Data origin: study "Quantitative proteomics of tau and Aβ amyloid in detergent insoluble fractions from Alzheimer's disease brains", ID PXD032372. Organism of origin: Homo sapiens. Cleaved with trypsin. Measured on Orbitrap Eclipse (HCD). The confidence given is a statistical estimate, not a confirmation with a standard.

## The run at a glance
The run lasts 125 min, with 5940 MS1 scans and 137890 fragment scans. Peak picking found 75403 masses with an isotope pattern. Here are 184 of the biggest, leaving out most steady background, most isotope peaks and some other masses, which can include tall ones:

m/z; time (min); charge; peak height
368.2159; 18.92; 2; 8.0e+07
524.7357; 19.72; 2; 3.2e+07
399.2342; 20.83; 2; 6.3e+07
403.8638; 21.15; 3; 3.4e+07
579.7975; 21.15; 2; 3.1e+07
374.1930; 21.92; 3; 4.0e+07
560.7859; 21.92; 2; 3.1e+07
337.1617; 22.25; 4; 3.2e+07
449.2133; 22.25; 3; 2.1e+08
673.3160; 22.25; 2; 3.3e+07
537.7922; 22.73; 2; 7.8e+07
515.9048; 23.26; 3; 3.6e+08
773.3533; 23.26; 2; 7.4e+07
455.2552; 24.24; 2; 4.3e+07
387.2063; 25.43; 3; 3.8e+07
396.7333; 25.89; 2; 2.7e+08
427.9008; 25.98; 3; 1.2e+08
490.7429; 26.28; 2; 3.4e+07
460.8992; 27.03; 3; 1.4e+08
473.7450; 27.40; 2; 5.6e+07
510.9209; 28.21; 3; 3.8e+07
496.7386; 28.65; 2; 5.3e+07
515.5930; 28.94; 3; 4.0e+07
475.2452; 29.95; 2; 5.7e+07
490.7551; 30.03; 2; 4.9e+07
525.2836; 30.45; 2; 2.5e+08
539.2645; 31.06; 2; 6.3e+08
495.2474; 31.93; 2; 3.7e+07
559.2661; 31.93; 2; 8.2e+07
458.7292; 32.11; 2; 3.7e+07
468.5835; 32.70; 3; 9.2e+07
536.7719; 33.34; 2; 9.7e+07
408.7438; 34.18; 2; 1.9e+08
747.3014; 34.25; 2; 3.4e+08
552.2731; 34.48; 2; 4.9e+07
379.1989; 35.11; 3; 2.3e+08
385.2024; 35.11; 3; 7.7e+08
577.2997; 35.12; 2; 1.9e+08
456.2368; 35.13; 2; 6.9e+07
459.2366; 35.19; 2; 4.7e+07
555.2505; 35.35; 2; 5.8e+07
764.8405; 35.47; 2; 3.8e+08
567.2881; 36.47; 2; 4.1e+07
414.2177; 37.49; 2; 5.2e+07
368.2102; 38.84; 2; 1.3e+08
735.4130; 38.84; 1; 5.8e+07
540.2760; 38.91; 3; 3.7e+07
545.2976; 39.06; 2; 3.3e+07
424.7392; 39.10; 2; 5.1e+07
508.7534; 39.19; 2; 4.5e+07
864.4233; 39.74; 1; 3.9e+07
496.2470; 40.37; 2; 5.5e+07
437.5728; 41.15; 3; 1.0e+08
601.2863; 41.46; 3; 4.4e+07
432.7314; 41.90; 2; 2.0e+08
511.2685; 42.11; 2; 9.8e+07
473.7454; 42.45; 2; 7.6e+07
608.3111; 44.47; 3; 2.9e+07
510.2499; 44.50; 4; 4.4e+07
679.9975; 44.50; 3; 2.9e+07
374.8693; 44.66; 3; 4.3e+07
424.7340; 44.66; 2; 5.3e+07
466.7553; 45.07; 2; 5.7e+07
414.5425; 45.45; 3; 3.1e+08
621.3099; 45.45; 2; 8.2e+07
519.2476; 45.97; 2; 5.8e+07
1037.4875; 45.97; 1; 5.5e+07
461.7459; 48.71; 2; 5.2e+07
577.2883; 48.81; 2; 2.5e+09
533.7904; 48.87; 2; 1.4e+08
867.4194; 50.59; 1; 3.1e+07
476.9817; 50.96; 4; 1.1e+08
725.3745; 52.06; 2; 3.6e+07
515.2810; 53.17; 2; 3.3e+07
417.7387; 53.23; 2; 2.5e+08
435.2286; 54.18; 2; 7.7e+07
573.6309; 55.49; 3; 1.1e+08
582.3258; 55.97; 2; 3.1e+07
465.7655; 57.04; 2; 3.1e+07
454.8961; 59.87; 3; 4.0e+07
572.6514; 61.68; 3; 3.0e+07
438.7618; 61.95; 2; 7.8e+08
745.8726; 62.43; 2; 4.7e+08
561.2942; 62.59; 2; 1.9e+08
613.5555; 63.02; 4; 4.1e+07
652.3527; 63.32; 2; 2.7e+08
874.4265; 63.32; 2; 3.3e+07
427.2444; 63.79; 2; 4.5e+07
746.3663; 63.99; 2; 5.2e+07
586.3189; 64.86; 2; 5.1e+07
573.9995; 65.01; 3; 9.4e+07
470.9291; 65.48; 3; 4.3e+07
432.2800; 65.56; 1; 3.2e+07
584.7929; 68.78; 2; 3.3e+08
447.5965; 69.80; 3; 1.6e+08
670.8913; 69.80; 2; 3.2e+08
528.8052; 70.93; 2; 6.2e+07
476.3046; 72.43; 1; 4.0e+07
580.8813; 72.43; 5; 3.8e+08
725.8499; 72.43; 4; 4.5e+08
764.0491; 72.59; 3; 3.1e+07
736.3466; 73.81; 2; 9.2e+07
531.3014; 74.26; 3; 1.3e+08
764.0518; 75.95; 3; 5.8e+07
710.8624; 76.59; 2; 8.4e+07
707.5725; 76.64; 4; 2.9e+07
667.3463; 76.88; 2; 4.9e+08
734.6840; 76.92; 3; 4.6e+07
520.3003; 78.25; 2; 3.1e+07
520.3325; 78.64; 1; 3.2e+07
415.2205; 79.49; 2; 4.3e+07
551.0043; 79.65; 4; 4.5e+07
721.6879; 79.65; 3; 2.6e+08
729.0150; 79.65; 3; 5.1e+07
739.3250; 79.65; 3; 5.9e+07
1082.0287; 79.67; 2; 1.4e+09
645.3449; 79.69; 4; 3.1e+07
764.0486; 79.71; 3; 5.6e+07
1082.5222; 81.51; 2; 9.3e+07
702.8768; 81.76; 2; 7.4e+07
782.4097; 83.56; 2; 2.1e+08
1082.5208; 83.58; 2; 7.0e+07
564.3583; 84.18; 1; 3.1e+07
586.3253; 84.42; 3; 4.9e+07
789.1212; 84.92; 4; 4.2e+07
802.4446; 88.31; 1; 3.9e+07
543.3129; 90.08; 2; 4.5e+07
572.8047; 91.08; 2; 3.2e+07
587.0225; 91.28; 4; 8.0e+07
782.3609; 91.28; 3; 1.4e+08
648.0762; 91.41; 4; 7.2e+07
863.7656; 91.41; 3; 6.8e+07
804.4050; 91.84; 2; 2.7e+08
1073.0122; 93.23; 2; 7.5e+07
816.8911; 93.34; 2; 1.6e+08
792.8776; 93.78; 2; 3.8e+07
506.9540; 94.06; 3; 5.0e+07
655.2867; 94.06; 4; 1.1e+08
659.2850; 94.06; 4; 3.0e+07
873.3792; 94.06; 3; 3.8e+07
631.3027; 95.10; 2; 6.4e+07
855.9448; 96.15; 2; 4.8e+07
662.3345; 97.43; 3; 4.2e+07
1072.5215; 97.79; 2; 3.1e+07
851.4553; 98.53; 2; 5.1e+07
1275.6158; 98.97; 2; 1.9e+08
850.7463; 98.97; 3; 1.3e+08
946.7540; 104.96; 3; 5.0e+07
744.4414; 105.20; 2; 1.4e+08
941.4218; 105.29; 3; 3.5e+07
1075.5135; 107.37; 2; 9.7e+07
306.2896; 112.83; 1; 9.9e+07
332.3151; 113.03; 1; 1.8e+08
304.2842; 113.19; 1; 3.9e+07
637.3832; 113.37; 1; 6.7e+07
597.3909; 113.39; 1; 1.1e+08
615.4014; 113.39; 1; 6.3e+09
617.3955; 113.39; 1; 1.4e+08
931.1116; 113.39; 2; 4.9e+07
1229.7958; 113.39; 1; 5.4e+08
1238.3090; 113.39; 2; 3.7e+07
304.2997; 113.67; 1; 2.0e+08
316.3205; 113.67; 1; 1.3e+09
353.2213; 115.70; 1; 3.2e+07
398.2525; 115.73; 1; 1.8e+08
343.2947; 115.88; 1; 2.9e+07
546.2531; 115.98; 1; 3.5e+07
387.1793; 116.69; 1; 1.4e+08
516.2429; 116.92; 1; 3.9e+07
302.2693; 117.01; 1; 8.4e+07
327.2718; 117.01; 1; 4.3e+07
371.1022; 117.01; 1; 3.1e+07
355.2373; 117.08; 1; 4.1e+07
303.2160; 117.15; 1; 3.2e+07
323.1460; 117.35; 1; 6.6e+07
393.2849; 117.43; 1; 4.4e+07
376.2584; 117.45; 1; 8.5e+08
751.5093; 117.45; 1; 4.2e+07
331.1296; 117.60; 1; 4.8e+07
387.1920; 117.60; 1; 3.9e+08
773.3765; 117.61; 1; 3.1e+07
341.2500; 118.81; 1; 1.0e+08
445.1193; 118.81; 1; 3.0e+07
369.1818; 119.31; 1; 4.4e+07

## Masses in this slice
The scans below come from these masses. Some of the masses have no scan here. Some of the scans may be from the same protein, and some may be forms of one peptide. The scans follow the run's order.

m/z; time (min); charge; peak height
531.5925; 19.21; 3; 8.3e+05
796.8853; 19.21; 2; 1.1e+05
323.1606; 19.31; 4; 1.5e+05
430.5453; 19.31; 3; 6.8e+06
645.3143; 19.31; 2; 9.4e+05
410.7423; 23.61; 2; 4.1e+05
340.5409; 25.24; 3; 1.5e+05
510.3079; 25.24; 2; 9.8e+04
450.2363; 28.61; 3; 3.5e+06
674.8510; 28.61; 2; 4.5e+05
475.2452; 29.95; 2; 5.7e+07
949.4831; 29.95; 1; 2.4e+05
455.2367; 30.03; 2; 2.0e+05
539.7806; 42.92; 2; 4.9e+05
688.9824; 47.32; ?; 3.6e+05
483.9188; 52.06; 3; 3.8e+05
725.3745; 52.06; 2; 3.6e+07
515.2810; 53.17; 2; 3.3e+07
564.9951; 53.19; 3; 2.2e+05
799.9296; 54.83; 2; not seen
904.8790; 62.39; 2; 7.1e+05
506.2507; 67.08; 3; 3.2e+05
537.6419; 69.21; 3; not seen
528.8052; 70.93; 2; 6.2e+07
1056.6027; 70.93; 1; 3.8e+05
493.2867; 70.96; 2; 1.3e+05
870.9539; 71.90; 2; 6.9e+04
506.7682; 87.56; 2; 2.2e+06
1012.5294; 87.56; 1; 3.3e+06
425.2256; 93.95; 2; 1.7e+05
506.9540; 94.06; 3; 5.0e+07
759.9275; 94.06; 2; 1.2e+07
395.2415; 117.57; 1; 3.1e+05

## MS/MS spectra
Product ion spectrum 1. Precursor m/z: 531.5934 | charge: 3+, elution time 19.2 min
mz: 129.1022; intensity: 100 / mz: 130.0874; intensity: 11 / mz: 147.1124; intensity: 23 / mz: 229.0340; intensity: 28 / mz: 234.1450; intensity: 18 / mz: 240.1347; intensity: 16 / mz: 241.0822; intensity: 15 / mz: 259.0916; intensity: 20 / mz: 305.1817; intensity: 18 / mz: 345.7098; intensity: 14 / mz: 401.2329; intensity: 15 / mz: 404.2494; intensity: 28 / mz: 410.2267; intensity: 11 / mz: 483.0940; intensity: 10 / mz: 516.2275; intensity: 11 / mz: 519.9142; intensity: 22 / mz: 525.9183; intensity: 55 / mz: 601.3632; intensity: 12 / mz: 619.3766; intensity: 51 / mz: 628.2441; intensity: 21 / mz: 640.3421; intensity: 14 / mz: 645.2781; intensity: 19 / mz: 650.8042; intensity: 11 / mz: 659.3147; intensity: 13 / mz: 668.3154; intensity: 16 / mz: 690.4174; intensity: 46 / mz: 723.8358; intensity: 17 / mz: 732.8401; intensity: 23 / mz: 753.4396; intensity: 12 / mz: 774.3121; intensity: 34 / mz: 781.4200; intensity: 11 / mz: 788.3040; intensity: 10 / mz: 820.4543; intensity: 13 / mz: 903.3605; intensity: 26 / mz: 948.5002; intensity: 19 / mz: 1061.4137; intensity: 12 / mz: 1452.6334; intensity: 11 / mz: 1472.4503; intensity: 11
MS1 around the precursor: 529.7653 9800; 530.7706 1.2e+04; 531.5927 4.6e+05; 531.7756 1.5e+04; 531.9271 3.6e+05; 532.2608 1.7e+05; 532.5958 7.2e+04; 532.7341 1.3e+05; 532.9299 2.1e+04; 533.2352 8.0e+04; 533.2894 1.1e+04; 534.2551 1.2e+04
Assigned peaks: 129.1022 [y1-H2O] | 525.9183 [precursor-NH3^3] | 619.3766 [y6] | 690.4174 [y7] | 774.3121 [b6] | 404.2494 [y4] | 903.3605 [b7] | 732.8401 [y13^2] | 147.1124 [y1] | 628.2441 [b5-NH3] | 259.0916 [internal-EE] | 645.2781 [b5] | 948.5002 [y9] | 234.1450 [y2] | 305.1817 [y3] | 723.8358 [b13^2] | 668.3154 [y12^2] | 240.1347 [b2-H2O] | 241.0822 [internal-EE-H2O] | 401.2329 [y8-H2O^2] | 345.7098 [y7^2] | 659.3147 [y12-H2O^2] | 1061.4137 [b9] | 601.3632 [y6-H2O] | 516.2275 [b4] | 130.0874 [y1-NH3] | 410.2267 [y8^2]
Peptide: KEEEEEEASKVASK (0.99)
Protein: Alpha-internexin (INA, Q16352)

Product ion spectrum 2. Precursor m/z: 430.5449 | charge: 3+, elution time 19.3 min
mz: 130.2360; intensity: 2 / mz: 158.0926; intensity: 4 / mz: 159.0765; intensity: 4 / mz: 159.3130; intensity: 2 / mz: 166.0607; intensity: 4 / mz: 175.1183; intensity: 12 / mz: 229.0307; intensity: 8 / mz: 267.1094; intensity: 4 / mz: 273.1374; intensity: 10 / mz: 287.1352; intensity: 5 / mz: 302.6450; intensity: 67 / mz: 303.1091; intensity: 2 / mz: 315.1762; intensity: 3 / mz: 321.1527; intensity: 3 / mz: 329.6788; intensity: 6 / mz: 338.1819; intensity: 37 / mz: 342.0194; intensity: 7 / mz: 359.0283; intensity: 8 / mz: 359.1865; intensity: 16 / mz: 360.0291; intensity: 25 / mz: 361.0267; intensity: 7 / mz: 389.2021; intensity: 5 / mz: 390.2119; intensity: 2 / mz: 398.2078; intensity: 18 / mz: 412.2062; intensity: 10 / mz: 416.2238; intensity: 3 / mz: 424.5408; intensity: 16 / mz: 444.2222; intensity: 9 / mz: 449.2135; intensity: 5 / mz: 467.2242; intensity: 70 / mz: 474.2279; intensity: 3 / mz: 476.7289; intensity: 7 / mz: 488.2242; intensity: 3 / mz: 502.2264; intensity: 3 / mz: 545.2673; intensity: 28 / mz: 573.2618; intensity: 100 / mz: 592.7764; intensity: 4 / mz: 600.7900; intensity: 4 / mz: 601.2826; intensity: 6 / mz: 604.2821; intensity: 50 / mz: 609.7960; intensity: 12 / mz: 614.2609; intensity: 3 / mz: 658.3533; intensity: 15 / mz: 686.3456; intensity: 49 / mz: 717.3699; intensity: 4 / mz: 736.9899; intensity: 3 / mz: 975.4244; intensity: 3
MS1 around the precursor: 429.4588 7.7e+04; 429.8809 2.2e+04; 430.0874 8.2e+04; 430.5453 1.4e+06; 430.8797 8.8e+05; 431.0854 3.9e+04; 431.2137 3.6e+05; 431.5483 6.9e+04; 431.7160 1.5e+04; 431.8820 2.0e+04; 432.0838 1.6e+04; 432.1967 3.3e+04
Assigned peaks: 573.2618 [b5] | 467.2242 [y3] | 302.6450 [y4^2] | 604.2821 [y4] | 686.3456 [b6] | 338.1819 [y2] | 545.2673 [a5] | 424.5408 [precursor-H2O^3] | 359.1865 [y5^2] | 658.3533 [a6] | 175.1183 [y1] | 609.7960 [y9^2] | 412.2062 [b7^2] | 444.2222 [b4] | 476.7289 [b8^2] | 601.2826 [y9-NH3^2] | 287.1352 [b5^2] | 449.2135 [y3-H2O] | 159.0765 [b2] | 158.0926 [b3^2] | 267.1094 [internal-HE] | 717.3699 [y5] | 600.7900 [y9-H2O^2] | 488.2242 [y7^2] | 416.2238 [a4] | 502.2264 [internal-SREE] | 315.1762 [b3] | 321.1527 [y2-NH3]
Peptide: ASREEIHEYR (0.99)
Protein: Alpha-internexin (INA, Q16352)

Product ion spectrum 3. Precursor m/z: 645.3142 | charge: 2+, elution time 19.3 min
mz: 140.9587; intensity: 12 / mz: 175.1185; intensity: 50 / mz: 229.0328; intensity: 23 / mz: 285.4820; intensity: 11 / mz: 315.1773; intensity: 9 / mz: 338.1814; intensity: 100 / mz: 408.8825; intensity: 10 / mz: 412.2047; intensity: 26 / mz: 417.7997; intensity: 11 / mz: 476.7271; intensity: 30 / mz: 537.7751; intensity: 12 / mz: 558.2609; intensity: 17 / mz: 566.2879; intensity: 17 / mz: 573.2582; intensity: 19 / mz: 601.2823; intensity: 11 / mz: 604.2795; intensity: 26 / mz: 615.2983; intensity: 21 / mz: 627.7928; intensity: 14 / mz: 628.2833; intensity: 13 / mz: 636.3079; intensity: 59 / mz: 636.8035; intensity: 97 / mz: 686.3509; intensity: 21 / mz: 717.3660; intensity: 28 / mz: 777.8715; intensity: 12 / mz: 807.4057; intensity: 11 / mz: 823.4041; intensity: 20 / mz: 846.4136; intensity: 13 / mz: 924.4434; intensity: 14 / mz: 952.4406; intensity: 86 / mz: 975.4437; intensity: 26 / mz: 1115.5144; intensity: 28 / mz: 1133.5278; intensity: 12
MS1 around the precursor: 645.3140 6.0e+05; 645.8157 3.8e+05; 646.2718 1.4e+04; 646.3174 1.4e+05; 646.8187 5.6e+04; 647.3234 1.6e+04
The same neutral mass as scan 2, in a different charge state and at about the same time. The peaks in common include scan 2's b5, b6, b7^2, b8^2, y1, y2, y4 and y5.
Assigned peaks: 338.1814 [y2] | 636.8035 [precursor-NH3^2] | 952.4406 [b8] | 636.3079 [precursor-H2O^2] | 175.1185 [y1] | 476.7271 [b8^2] | 717.3660 [y5] | 1115.5144 [b9] | 412.2047 [b7^2] | 604.2795 [y4] | 975.4437 [y7] | 686.3509 [b6] | 823.4041 [b7] | 573.2582 [b5] | 566.2879 [y8^2] | 558.2609 [b9^2] | 846.4136 [y6] | 601.2823 [y9-NH3^2] | 315.1773 [b3]
Peptide: ASREEIHEYR (0.99)
Protein: Alpha-internexin (INA, Q16352)

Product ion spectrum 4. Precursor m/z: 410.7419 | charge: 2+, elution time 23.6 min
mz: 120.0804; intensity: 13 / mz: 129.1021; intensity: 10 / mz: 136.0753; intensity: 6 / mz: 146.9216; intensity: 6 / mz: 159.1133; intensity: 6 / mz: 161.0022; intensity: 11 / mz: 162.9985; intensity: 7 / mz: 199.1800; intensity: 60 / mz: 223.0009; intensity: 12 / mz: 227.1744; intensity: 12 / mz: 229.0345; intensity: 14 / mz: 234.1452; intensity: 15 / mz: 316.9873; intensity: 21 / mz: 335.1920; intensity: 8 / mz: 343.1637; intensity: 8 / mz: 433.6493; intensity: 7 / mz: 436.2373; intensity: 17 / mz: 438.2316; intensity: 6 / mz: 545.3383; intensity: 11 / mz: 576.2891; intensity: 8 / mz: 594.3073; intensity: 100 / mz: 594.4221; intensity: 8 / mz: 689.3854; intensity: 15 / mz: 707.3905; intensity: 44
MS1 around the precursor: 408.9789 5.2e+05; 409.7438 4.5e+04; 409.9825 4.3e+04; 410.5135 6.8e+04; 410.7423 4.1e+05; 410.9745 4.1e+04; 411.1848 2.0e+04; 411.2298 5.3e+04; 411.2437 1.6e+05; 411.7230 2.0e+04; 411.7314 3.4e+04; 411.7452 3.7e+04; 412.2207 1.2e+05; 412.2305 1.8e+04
Assigned peaks: 594.3073 [y6] | 199.1800 [a2] | 707.3905 [y7] | 436.2373 [y4] | 234.1452 [y2] | 689.3854 [y7-H2O] | 227.1744 [b2] | 129.1021 [y1-H2O] | 335.1920 [y3]
Peptide: ILSATTSK (0.99)
Protein: Alpha-internexin (INA, Q16352)

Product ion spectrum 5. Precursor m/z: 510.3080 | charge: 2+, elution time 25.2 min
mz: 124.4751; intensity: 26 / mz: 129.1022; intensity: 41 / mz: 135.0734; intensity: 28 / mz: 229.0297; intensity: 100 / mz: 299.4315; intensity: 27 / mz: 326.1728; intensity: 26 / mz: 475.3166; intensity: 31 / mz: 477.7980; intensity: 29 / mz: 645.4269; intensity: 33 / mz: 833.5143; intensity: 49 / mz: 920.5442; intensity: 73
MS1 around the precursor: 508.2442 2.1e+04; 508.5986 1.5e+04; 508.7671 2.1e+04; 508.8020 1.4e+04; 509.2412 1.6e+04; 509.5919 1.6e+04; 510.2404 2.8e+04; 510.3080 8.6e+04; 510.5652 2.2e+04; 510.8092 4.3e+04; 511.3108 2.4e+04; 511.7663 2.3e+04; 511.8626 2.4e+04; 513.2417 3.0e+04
Assigned peaks: 920.5442 [y9] | 833.5143 [y8] | 129.1022 [y1-H2O] | 645.4269 [y6] | 475.3166 [y4]
Peptide: VSSTGLSLKK (0.90)
Protein: Alpha-internexin (INA, Q16352)

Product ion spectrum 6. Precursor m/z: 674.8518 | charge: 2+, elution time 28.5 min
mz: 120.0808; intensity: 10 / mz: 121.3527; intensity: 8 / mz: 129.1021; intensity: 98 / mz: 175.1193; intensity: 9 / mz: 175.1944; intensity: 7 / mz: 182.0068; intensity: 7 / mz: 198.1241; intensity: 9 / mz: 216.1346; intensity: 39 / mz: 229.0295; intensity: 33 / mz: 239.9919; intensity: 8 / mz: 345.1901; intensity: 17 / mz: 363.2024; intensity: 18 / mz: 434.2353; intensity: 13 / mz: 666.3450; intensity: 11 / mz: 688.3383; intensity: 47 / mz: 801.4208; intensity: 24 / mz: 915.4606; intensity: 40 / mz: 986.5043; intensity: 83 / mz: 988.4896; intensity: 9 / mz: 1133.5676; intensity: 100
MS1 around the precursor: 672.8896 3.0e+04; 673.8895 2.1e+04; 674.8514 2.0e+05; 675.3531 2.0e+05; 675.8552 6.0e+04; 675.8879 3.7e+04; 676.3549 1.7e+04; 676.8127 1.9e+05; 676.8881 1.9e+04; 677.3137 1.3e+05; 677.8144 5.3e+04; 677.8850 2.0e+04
Assigned peaks: 1133.5676 [y10] | 986.5043 [y9] | 688.3383 [y6] | 915.4606 [y8] | 216.1346 [b2] | 801.4208 [y7] | 363.2024 [b3] | 345.1901 [b3-H2O] | 434.2353 [b4] | 666.3450 [precursor-NH3^2] | 120.0808 [Imm-F] | 175.1193 [y1] | 198.1241 [b2-H2O]
Peptide: SKFANLNEQAAR (0.99)
Protein: Alpha-internexin (INA, Q16352)

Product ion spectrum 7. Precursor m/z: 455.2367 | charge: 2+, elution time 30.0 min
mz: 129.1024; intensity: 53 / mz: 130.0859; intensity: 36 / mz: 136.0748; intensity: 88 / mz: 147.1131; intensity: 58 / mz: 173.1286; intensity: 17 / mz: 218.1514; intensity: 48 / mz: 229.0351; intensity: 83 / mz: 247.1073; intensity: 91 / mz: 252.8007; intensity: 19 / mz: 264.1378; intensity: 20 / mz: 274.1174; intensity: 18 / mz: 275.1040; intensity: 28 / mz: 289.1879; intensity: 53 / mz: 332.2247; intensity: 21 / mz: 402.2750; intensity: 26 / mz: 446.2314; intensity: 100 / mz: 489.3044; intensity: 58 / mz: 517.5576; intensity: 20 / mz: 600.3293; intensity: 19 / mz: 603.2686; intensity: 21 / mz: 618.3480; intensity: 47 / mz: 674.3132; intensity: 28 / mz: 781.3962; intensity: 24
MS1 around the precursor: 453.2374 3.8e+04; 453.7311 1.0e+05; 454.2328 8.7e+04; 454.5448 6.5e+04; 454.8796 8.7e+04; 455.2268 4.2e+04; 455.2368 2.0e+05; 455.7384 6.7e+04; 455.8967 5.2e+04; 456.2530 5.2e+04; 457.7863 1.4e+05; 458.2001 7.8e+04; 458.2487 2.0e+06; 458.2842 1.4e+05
Assigned peaks: 446.2314 [precursor-H2O^2] | 136.0748 [Imm-Y] | 147.1131 [y1] | 489.3044 [y5] | 129.1024 [y1-H2O] | 289.1879 [y3] | 218.1514 [y2] | 618.3480 [y6] | 130.0859 [y1-NH3] | 275.1040 [b2-NH3] | 674.3132 [b6-H2O] | 402.2750 [y4] | 264.1378 [a2] | 274.1174 [b2-H2O]
Peptide: QYESLAAK (0.99)
Protein: Alpha-internexin (INA, Q16352) (or a close relative)

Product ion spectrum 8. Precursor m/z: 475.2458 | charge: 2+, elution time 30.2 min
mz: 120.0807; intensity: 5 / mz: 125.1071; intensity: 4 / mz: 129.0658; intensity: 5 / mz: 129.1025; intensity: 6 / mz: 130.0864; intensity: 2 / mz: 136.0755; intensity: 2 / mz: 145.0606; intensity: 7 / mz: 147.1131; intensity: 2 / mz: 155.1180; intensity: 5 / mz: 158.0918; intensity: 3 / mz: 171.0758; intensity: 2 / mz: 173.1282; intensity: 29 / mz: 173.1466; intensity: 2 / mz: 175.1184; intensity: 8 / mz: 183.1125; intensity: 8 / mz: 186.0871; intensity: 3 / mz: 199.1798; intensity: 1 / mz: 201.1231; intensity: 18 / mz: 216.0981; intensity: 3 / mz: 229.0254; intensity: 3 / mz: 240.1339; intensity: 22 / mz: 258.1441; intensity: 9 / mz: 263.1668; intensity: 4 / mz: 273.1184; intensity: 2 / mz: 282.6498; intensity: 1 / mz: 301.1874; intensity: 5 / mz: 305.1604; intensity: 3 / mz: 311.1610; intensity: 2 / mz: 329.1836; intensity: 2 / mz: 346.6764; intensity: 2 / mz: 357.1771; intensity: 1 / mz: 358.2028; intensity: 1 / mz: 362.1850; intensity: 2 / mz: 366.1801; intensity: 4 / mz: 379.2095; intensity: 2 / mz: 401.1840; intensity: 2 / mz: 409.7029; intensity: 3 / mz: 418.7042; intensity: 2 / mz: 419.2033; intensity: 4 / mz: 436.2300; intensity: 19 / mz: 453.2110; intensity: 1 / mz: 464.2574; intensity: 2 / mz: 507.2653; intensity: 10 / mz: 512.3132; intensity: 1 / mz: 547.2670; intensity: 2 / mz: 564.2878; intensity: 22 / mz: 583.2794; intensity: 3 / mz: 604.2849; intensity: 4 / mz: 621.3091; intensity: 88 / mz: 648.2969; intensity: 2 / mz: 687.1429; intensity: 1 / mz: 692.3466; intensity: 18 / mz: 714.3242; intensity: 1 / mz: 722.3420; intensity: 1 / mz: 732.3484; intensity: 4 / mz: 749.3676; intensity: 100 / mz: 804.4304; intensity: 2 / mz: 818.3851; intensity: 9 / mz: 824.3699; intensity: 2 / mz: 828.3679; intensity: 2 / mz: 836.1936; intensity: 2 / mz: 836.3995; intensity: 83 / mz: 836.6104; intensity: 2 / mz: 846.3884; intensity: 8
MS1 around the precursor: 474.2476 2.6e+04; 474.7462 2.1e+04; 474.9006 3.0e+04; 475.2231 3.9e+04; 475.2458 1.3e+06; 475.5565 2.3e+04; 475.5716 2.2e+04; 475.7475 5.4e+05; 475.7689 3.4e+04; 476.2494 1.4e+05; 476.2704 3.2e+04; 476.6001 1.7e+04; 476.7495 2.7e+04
Assigned peaks: 749.3676 [y9] | 621.3091 [y7] | 836.3995 [y10] | 173.1282 [a2] | 240.1339 [b3-H2O] | 564.2878 [y6] | 436.2300 [y4] | 692.3466 [y8] | 201.1231 [b2] | 507.2653 [y5] | 818.3851 [y10-H2O] | 258.1441 [b3] | 183.1125 [b2-H2O] | 175.1184 [y1] | 145.0606 [internal-SG] | 301.1874 [a4] | 120.0807 [Imm-F] | 129.0658 [internal-GA] | 604.2849 [y7-NH3] | 419.2033 [y4-NH3] | 732.3484 [y9-NH3] | 216.0981 [internal-SGA] | 409.7029 [y10-H2O^2] | 305.1604 [y2-NH3] | 186.0871 [internal-GAG] | 158.0918 [y1-NH3] | 329.1836 [b4] | 379.2095 [y3] | 547.2670 [y6-NH3] | 346.6764 [y8^2] | 273.1184 [internal-SGAG] | 362.1850 [y3-NH3] | 418.7042 [y10^2] | 311.1610 [y7^2] | 282.6498 [y6^2]
Peptide: LSGAGGAGGFR (0.99)
Protein: Alpha-internexin (INA, Q16352)

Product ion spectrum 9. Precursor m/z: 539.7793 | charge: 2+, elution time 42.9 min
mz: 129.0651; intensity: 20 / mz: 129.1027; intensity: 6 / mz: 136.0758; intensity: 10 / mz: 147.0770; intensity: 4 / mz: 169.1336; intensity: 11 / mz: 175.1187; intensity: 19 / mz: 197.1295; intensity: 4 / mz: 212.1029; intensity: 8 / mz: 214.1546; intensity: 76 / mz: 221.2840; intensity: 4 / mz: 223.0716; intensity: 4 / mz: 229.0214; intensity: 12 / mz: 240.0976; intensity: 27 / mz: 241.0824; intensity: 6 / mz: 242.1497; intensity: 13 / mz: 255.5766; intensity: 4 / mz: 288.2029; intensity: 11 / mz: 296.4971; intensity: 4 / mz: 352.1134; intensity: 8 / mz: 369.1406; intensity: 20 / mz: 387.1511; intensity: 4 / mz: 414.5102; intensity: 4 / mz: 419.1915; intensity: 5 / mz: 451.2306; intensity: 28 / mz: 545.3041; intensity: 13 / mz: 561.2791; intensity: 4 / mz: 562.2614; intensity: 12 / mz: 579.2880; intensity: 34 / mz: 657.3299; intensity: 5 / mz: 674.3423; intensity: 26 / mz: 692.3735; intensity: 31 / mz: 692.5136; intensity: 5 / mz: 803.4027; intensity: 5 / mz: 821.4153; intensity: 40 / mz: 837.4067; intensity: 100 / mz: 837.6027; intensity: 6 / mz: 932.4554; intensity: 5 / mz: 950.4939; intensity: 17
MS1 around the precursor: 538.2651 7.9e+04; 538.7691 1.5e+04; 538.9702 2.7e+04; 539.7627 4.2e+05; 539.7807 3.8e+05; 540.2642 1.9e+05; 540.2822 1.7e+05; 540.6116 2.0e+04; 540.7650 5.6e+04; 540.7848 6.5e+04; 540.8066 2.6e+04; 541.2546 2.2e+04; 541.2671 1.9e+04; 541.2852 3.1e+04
Assigned peaks: 837.4067 [y6] | 214.1546 [a2] | 451.2306 [y3] | 175.1187 [y1] | 950.4939 [y7] | 242.1497 [b2] | 562.2614 [y4-H2O]
Peptide: QLKEEFER (0.85); other (0.15)
Protein: GRIP and coiled-coil domain-containing protein 1 (GCC1, Q96CN9)

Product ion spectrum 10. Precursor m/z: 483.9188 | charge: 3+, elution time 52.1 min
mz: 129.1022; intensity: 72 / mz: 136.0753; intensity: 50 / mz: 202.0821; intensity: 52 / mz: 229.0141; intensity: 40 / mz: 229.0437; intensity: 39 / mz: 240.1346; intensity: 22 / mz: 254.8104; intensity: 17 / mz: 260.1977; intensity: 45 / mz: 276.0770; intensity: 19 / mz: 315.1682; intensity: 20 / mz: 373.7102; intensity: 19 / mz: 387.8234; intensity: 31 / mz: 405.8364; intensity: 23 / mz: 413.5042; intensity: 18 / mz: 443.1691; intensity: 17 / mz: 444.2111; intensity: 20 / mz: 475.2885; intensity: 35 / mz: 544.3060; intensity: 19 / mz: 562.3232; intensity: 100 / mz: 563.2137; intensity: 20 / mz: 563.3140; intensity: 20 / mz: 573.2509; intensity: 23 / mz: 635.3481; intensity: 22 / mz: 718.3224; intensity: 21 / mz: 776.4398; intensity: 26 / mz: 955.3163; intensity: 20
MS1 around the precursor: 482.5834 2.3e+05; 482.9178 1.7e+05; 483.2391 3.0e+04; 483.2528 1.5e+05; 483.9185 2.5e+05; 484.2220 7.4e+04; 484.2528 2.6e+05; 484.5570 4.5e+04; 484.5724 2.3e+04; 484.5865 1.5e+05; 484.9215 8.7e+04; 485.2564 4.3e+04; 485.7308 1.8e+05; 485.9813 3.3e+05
Assigned peaks: 562.3232 [y5] | 202.0821 [b2] | 260.1977 [y2] | 475.2885 [y4] | 776.4398 [y7] | 573.2509 [b5] | 444.2111 [b4] | 315.1682 [b3] | 544.3060 [y5-H2O]
Peptide: SNIEETTISSQKI (0.99)
Protein: Alpha-internexin (INA, Q16352)

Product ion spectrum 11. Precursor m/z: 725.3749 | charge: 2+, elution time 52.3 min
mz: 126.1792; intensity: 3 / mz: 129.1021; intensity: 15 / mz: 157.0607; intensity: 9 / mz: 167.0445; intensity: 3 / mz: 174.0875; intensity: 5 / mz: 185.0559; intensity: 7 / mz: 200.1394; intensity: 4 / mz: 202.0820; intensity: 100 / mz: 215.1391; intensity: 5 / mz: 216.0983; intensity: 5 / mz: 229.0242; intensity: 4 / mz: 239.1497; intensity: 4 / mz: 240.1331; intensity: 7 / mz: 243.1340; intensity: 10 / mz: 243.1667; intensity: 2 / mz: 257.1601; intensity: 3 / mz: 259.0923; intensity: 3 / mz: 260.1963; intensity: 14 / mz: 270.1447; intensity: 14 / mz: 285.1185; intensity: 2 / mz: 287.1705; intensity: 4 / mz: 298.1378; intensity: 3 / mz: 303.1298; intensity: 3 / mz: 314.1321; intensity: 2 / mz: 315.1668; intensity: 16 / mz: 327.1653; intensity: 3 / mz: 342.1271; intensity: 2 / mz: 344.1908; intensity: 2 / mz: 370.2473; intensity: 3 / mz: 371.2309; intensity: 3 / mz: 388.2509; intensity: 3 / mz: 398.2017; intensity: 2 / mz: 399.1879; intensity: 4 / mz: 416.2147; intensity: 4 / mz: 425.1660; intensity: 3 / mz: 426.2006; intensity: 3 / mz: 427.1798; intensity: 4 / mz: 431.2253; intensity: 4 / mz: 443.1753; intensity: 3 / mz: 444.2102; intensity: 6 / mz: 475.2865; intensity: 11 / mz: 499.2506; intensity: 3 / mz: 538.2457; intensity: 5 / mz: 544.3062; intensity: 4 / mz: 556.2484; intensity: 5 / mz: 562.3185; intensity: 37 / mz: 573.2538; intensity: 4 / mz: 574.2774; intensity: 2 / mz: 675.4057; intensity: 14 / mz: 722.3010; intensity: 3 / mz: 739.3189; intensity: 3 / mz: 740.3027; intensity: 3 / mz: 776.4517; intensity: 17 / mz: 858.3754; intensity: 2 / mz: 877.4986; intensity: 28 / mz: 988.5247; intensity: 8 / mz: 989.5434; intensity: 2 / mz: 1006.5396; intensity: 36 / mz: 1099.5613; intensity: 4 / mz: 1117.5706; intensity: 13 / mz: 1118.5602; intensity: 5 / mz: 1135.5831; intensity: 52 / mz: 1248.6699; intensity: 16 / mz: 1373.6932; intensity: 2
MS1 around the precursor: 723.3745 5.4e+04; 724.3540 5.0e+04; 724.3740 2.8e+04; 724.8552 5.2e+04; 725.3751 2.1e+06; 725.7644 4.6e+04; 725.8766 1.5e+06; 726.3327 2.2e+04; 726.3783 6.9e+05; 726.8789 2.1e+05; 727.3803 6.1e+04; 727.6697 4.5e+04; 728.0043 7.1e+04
The same neutral mass as scan 10, at another charge and at about the same time. Shared peaks include scan 10's b2, b3, b4, b5, y2, y4, y5 and y7.
Assigned peaks: 202.0820 [b2] | 1135.5831 [y10] | 562.3185 [y5] | 1006.5396 [y9] | 877.4986 [y8] | 776.4517 [y7] | 315.1668 [b3] | 1248.6699 [y11] | 260.1963 [y2] | 675.4057 [y6] | 1117.5706 [y10-H2O] | 475.2865 [y4] | 243.1340 [internal-IE] | 988.5247 [y9-H2O] | 185.0559 [b2-NH3] | 444.2102 [b4] | 174.0875 [a2] | 216.0983 [internal-SQ] | 215.1391 [internal-TI] | 1118.5602 [y10-NH3] | 427.1798 [b4-NH3] | 544.3062 [y5-H2O] | 573.2538 [b5] | 416.2147 [a4] | 287.1705 [a3] | 431.2253 [internal-SSQK] | 298.1378 [b3-NH3] | 370.2473 [y3-H2O] | 303.1298 [internal-SSQ] | 388.2509 [y3] | 257.1601 [internal-QK] | 371.2309 [y3-NH3] | 259.0923 [internal-EE] | 426.2006 [b4-H2O] | 285.1185 [internal-SSQ-H2O] | 243.1667 [y2-NH3] | 344.1908 [internal-SQK]
Peptide: SNIEETTISSQKI (0.99)
Protein: Alpha-internexin (INA, Q16352)

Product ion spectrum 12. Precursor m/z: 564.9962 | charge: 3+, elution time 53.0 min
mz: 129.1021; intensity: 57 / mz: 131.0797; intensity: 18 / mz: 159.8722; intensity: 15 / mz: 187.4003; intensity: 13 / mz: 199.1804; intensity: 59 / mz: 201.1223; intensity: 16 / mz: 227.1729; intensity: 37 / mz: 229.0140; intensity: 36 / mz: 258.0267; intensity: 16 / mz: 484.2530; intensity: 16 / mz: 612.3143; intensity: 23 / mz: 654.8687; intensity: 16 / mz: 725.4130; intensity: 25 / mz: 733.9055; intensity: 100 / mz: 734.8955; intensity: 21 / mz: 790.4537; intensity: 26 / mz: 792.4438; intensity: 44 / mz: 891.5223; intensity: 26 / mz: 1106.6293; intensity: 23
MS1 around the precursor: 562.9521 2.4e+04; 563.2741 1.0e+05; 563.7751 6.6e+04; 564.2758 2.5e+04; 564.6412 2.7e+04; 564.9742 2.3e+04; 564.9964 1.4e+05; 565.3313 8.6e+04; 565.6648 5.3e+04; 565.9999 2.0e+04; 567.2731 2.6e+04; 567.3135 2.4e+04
Assigned peaks: 733.9055 [y15^2] | 199.1804 [a2] | 129.1021 [y1-H2O] | 792.4438 [y8] | 227.1729 [b2] | 790.4537 [y16^2] | 891.5223 [y9] | 1106.6293 [y11] | 654.8687 [y13^2] | 201.1223 [internal-LS]
Peptide: ILSATTSKVSSTGLSLK (0.90)
Protein: Alpha-internexin (INA, Q16352)

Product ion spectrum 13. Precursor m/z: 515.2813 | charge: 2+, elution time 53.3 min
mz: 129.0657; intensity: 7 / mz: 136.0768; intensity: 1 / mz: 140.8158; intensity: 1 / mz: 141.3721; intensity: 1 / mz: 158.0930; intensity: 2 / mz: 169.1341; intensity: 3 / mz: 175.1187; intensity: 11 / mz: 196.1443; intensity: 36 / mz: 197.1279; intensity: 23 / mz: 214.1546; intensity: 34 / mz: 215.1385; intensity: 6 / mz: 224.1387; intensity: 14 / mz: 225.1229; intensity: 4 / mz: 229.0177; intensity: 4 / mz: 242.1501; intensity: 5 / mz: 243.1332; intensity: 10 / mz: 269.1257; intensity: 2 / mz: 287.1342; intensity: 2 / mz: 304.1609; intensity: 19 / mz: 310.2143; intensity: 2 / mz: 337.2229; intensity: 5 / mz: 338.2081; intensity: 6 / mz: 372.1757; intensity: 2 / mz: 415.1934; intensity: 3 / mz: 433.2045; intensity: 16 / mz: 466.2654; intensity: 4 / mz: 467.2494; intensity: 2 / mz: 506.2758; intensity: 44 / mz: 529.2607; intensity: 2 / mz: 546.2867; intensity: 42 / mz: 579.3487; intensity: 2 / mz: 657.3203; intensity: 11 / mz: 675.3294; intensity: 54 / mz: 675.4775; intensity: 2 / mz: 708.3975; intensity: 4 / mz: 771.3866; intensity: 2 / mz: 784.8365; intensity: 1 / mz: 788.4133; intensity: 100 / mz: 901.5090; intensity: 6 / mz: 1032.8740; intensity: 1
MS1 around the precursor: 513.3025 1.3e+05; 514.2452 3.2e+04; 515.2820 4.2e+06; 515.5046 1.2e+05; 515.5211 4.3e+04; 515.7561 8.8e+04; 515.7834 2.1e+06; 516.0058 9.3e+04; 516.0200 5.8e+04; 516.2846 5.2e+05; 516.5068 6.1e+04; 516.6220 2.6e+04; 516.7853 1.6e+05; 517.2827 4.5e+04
Assigned peaks: 788.4133 [y6] | 675.3294 [y5] | 506.2758 [precursor-H2O^2] | 546.2867 [y4] | 214.1546 [a2] | 304.1609 [y2] | 433.2045 [y3] | 224.1387 [b2-H2O] | 657.3203 [y5-H2O] | 175.1187 [y1] | 243.1332 [internal-LE] | 215.1385 [internal-LE-CO] | 338.2081 [b3-NH3] | 242.1501 [b2] | 337.2229 [b3-H2O] | 225.1229 [b2-NH3] | 466.2654 [b4-H2O] | 708.3975 [b6-H2O] | 415.1934 [y3-H2O] | 158.0930 [y1-NH3] | 771.3866 [y6-NH3] | 287.1342 [y2-NH3] | 579.3487 [b5-H2O] | 467.2494 [b4-NH3] | 372.1757 [internal-ELE] | 529.2607 [y4-NH3]
Peptide: QILELEER (0.99)
Protein: Alpha-internexin (INA, Q16352)

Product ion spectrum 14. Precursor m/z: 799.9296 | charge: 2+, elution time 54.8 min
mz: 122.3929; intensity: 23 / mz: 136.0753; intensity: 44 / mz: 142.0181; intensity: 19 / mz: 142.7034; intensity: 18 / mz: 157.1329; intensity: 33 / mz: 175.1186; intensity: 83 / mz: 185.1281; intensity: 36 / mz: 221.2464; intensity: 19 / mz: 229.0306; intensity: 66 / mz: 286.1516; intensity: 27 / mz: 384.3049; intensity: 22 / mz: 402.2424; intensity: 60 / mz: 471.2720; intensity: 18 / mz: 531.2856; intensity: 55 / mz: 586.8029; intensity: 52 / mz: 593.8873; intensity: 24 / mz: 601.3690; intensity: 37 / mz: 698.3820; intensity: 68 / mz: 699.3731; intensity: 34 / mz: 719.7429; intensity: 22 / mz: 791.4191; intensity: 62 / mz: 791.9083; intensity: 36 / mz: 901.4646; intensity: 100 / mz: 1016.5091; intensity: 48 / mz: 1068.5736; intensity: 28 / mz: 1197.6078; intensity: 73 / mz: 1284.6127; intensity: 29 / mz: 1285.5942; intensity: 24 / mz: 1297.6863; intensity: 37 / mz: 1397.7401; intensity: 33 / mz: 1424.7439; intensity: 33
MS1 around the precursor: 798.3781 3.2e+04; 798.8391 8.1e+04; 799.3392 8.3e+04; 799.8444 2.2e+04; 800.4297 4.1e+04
Assigned peaks: 901.4646 [y8] | 175.1186 [y1] | 1197.6078 [b11] | 698.3820 [b6] | 791.4191 [precursor-NH3^2] | 402.2424 [y3] | 531.2856 [y4] | 586.8029 [y10^2] | 1016.5091 [y9] | 185.1281 [b2] | 157.1329 [a2] | 1424.7439 [b13] | 1284.6127 [y11-NH3] | 1068.5736 [b10] | 286.1516 [y2-NH3]
Peptide: ALLERDGLAEEVQR (0.99)
Protein: Alpha-internexin (INA, Q16352)

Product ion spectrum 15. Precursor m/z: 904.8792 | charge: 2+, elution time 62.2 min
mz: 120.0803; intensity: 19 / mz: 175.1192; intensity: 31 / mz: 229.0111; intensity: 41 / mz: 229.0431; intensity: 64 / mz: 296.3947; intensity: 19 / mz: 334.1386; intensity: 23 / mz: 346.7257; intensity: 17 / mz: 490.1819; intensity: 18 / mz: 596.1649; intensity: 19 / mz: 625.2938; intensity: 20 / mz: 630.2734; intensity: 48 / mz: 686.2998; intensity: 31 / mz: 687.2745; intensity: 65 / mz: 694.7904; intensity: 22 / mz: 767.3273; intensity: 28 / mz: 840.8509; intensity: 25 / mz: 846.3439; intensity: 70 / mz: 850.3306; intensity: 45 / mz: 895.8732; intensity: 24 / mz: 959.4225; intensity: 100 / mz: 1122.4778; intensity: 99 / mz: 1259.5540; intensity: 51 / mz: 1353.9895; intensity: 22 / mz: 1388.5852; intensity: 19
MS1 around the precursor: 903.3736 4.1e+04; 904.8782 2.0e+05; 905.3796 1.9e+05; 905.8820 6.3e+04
Assigned peaks: 959.4225 [y8] | 1122.4778 [y9] | 846.3439 [y7] | 687.2745 [b6] | 1259.5540 [y10] | 630.2734 [y10^2] | 850.3306 [b7] | 175.1192 [y1] | 686.2998 [y6] | 895.8732 [precursor-H2O^2] | 334.1386 [b3] | 694.7904 [y11^2] | 1388.5852 [y11] | 120.0803 [Imm-F]
Peptide: [+42.0106]-SFGSEHYLC[+57.0215]SSSSYR (0.99)
Protein: Alpha-internexin (INA, Q16352)

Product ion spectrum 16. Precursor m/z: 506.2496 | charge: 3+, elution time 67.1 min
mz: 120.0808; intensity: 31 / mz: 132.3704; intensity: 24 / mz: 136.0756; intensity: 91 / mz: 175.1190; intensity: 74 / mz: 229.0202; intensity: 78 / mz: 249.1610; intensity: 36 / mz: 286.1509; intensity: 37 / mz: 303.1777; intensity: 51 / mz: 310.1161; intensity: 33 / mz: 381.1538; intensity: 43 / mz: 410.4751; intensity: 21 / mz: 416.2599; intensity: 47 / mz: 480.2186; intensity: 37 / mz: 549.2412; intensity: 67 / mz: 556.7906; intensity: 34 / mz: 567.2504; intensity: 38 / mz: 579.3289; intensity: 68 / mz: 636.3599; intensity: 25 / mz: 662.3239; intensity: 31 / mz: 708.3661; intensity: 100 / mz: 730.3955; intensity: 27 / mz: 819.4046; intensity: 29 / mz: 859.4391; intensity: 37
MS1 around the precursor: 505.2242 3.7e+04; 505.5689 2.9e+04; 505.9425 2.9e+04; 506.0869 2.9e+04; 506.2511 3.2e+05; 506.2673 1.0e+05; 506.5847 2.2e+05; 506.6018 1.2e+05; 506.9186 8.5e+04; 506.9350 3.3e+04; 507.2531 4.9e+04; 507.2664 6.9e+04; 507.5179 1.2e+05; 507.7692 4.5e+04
Assigned peaks: 708.3661 [y5] | 136.0756 [Imm-Y] | 175.1190 [y1] | 579.3289 [y4] | 549.2412 [b6-H2O] | 303.1777 [y2] | 416.2599 [y3] | 381.1538 [b4] | 567.2504 [b6] | 286.1509 [y2-NH3] | 480.2186 [b5] | 310.1161 [b3] | 662.3239 [b7-H2O] | 819.4046 [y6-H2O]
Peptide: DGHAVSIEEYLQR (0.99)
Protein: Zinc finger E-box-binding homeobox 2 (ZEB2, O60315)

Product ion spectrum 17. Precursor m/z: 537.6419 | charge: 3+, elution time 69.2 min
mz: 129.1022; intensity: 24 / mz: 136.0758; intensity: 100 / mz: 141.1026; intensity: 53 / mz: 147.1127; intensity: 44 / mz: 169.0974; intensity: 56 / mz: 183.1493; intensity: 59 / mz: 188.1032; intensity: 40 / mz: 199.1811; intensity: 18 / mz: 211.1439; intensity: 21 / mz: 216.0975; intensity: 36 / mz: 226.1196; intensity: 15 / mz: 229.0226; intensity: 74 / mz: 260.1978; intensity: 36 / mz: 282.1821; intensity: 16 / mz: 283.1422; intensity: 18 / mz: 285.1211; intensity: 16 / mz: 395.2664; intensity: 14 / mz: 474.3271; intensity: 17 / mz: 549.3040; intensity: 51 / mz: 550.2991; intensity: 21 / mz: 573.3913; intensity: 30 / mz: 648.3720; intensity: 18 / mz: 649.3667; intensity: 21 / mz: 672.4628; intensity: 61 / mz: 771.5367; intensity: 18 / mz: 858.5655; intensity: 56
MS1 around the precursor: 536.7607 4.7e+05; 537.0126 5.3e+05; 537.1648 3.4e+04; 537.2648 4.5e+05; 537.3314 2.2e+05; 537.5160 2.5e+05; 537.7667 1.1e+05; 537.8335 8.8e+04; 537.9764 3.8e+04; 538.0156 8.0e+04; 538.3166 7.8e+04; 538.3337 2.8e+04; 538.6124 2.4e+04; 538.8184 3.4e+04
Assigned peaks: 672.4628 [y6] | 858.5655 [y8] | 147.1127 [y1] | 260.1978 [y2] | 573.3913 [y5] | 129.1022 [y1-H2O] | 771.5367 [y7]
Peptide: [-17.0265]-QQLERDSVVLSLLK (0.90)
Protein: Centromere/kinetochore protein zw10 homolog (ZW10, O43264)

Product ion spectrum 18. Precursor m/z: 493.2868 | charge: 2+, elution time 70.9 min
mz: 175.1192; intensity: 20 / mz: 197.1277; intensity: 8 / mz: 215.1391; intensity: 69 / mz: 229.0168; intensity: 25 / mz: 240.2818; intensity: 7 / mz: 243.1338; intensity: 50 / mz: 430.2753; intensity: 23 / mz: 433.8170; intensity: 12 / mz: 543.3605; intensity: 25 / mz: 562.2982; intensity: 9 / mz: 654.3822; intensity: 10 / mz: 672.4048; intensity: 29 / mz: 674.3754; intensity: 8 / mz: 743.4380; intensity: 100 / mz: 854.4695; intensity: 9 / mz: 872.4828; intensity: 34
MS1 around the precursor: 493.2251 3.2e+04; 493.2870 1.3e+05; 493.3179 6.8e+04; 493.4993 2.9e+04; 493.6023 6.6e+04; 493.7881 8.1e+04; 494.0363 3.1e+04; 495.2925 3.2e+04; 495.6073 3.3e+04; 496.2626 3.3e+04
Assigned peaks: 743.4380 [y7] | 215.1391 [a2] | 243.1338 [b2] | 872.4828 [y8] | 672.4048 [y6] | 543.3605 [y5] | 430.2753 [y4] | 175.1192 [y1] | 654.3822 [y6-H2O] | 854.4695 [y8-H2O]
Peptide: LEAELAALR (0.99)
Protein: Alpha-internexin (INA, Q16352)

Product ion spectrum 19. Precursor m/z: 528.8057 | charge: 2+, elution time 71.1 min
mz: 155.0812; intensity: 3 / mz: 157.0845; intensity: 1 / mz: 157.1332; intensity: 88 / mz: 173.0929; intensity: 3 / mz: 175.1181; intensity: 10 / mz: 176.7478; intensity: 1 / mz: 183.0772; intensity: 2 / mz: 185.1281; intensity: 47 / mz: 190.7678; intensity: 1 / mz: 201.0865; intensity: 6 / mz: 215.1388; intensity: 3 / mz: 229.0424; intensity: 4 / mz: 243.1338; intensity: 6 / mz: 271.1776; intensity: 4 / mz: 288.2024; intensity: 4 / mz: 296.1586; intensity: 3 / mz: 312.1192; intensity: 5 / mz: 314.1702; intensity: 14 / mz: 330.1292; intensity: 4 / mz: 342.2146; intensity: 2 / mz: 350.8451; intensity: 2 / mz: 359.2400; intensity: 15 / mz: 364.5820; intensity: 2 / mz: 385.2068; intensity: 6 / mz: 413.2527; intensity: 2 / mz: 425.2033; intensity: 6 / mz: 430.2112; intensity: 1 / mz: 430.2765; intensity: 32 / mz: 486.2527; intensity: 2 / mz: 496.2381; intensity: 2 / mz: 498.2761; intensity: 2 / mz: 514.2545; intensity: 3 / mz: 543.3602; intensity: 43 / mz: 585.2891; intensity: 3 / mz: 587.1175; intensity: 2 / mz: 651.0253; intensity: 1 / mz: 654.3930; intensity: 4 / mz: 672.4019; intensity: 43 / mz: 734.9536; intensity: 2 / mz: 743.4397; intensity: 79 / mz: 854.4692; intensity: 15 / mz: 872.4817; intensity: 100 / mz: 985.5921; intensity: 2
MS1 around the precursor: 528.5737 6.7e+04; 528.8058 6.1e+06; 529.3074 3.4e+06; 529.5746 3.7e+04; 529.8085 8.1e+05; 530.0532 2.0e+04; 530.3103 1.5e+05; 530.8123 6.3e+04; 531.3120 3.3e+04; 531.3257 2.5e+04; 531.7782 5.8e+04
Compared with scan 18, the neutral mass is about 71.04 Da heavier. The two peak together, so the shorter may have broken off the longer in the ion source. Shared peaks include that scan's y1, y4, y5, y6, y7 and y8. Shifted by that mass: scan 18's b2 to 314.1702 (b3 here).
Assigned peaks: 872.4817 [y8] | 157.1332 [a2] | 743.4397 [y7] | 185.1281 [b2] | 672.4019 [y6] | 543.3602 [y5] | 430.2765 [y4] | 854.4692 [y8-H2O] | 359.2400 [y3] | 314.1702 [b3] | 175.1181 [y1] | 201.0865 [internal-EA] | 243.1338 [internal-LE] | 385.2068 [b4] | 312.1192 [internal-EAE-H2O] | 288.2024 [y2] | 654.3930 [y6-H2O] | 330.1292 [internal-EAE] | 271.1776 [y2-NH3] | 215.1388 [internal-LE-CO] | 173.0929 [internal-EA-CO] | 514.2545 [b5] | 296.1586 [b3-H2O] | 183.0772 [internal-EA-H2O] | 496.2381 [b5-H2O] | 342.2146 [y3-NH3] | 413.2527 [y4-NH3] | 486.2527 [a5]
Peptide: ALEAELAALR (0.99)
Protein: Alpha-internexin (INA, Q16352)

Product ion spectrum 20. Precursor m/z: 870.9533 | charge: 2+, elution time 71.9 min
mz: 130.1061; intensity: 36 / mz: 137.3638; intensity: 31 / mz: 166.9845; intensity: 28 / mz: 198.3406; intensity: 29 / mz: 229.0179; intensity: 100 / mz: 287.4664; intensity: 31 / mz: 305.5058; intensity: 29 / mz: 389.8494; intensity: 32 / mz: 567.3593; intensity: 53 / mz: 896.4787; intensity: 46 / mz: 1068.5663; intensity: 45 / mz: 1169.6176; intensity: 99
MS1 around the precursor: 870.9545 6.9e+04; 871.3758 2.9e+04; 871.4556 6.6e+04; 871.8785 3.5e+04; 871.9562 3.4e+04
Assigned peaks: 1169.6176 [y11] | 567.3593 [y5] | 896.4787 [y8] | 1068.5663 [y10]
Peptide: ELSEITTAEAEPVVPR (0.90)
Protein: Hamartin (TSC1, Q92574)

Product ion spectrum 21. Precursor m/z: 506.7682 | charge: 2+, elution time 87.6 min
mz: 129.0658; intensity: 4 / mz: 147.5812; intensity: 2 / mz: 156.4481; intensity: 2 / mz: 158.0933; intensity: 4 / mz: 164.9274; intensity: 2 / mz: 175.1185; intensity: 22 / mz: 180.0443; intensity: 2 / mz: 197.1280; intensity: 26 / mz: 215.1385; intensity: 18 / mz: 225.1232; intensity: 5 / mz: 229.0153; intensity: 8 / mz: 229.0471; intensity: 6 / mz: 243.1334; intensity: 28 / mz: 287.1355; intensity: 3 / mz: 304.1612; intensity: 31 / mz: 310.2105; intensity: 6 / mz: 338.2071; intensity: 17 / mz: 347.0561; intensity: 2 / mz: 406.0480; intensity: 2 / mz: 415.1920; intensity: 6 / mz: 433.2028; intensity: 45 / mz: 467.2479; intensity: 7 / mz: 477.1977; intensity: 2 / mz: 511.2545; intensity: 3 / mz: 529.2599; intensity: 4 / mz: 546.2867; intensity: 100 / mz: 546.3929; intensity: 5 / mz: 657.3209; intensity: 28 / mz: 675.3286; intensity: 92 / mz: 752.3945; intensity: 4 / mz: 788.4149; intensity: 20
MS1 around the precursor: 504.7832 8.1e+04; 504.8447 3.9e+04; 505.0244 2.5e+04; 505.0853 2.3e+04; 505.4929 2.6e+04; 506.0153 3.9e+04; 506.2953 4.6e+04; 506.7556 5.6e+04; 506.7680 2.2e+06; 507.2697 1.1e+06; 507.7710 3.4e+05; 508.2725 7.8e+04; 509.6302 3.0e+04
Against scan 13, this peptide measures about 17.03 Da lighter. The peaks in common include scan 13's y1, y2, y3, y4, y5 and y6. Shifted by that mass: that scan's b2 to 225.1232.
Assigned peaks: 546.2867 [y4] | 675.3286 [y5] | 433.2028 [y3] | 304.1612 [y2] | 243.1334 [internal-LE] | 657.3209 [y5-H2O] | 197.1280 [a2] | 175.1185 [y1] | 788.4149 [y6] | 215.1385 [internal-LE-CO] | 338.2071 [b3] | 467.2479 [b4] | 310.2105 [a3] | 415.1920 [y3-H2O] | 225.1232 [b2] | 529.2599 [y4-NH3] | 158.0933 [y1-NH3] | 287.1355 [y2-NH3]
Peptide: [-17.0265]-QILELEER (0.99)
Protein: Alpha-internexin (INA, Q16352)

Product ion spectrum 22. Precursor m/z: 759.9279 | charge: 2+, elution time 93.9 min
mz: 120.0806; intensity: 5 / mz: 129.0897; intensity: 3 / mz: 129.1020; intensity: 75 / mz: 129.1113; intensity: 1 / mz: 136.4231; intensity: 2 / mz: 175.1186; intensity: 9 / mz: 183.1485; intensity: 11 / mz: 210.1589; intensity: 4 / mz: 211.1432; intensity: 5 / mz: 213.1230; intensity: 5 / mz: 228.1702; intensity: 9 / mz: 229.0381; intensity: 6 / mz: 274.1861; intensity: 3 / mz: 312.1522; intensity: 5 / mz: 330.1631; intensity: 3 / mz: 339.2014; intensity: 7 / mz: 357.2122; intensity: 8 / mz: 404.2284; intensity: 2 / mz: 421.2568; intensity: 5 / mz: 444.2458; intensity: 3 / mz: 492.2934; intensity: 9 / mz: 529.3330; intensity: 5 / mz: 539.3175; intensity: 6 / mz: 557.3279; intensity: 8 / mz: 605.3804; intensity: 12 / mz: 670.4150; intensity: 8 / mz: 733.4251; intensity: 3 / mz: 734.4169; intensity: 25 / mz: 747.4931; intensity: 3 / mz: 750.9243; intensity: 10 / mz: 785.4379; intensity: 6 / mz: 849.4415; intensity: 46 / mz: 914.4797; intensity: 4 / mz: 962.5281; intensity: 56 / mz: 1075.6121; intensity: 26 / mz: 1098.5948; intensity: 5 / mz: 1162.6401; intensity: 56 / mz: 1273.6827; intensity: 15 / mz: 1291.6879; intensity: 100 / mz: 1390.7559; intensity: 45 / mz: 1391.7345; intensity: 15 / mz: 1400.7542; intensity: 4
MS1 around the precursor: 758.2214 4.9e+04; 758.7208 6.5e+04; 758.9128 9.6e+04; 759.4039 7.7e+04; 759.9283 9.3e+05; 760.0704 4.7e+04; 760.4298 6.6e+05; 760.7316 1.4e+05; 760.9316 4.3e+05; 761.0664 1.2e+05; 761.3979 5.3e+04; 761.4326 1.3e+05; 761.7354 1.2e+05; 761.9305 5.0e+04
Assigned peaks: 1291.6879 [y11] | 962.5281 [y8] | 1162.6401 [y10] | 849.4415 [y7] | 1390.7559 [y12] | 1075.6121 [y9] | 734.4169 [y6] | 1273.6827 [y11-H2O] | 605.3804 [y5] | 750.9243 [precursor-H2O^2] | 492.2934 [y4] | 228.1702 [b2] | 175.1186 [y1] | 557.3279 [b5] | 357.2122 [b3] | 670.4150 [b6] | 339.2014 [b3-H2O] | 539.3175 [b5-H2O] | 785.4379 [b7] | 312.1522 [internal-ESL-H2O] | 120.0806 [Imm-F] | 421.2568 [y3] | 1098.5948 [b10] | 529.3330 [a5] | 211.1432 [b2-NH3] | 914.4797 [b8] | 210.1589 [b2-H2O] | 330.1631 [internal-ESL] | 444.2458 [b4] | 274.1861 [y2] | 404.2284 [y3-NH3]
Peptide: KVESLLDELAFVR (0.99)
Protein: Alpha-internexin (INA, Q16352)

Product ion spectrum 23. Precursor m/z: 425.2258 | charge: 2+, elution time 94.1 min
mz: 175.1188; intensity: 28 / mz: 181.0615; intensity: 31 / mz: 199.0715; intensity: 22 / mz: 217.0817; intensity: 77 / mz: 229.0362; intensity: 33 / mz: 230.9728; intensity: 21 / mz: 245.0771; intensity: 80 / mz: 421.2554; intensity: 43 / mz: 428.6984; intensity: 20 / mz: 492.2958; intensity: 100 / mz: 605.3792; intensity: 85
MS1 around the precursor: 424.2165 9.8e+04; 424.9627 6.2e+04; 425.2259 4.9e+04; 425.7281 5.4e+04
Compared with scan 22, the neutral mass is about 669.40 Da lighter. The peaks in common include that scan's y1, y3, y4 and y5. Moved by the same mass: that scan's b8 to 245.0771 (b2 here).
Assigned peaks: 492.2958 [y4] | 605.3792 [y5] | 245.0771 [b2] | 217.0817 [a2] | 421.2554 [y3] | 175.1188 [y1]
Peptide: DELAFVR (0.99)
Protein: Alpha-internexin (INA, Q16352)

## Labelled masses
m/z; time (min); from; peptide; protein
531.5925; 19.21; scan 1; KEEEEEEASKVASK; INA
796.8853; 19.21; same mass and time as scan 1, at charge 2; KEEEEEEASKVASK; INA
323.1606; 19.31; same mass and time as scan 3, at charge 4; ASREEIHEYR; INA
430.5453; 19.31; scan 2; ASREEIHEYR; INA
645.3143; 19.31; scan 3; ASREEIHEYR; INA
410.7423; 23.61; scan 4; ILSATTSK; INA
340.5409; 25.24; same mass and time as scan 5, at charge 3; VSSTGLSLKK; INA
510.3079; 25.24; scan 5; VSSTGLSLKK; INA
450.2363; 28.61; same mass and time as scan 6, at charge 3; SKFANLNEQAAR; INA
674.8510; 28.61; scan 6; SKFANLNEQAAR; INA
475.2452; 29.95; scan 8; LSGAGGAGGFR; INA
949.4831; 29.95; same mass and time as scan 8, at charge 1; LSGAGGAGGFR; INA
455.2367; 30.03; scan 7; QYESLAAK; INA (or a close relative)
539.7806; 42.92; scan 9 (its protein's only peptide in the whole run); QLKEEFER; GCC1 (rests on one peptide)
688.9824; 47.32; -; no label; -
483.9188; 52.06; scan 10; SNIEETTISSQKI; INA
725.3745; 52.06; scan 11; SNIEETTISSQKI; INA
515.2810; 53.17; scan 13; QILELEER; INA
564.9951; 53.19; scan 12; ILSATTSKVSSTGLSLK; INA
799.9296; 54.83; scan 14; ALLERDGLAEEVQR; INA
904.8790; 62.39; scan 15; [+42.0106]-SFGSEHYLC[+57.0215]SSSSYR; INA
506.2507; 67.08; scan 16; DGHAVSIEEYLQR; ZEB2
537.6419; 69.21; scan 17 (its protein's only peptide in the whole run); [-17.0265]-QQLERDSVVLSLLK; ZW10 (rests on one peptide)
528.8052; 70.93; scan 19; ALEAELAALR; INA
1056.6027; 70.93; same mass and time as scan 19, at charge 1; ALEAELAALR; INA
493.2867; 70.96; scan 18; LEAELAALR; INA
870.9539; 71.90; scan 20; ELSEITTAEAEPVVPR; TSC1
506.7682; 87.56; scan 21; [-17.0265]-QILELEER; INA
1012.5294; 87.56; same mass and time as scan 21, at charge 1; [-17.0265]-QILELEER; INA
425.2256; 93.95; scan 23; DELAFVR; INA
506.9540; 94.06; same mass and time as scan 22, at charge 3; KVESLLDELAFVR; INA
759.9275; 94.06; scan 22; KVESLLDELAFVR; INA
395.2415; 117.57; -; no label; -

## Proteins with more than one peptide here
- Scans 1, 2, 3, 4, 5, 6, 7, 8, 10, 11, 12, 13, 14, 15, 18, 19, 21, 22 and 23: 16 peptides of Alpha-internexin (INA, Q16352). These scans cover residues 2-16, 29-39, 121-130, 164-177, 216-228, 271-278, 289-300, 307-316, 339-346, 431-461 and 487-499 of its 499 residues. 1 of the peptides could also come from a close relative.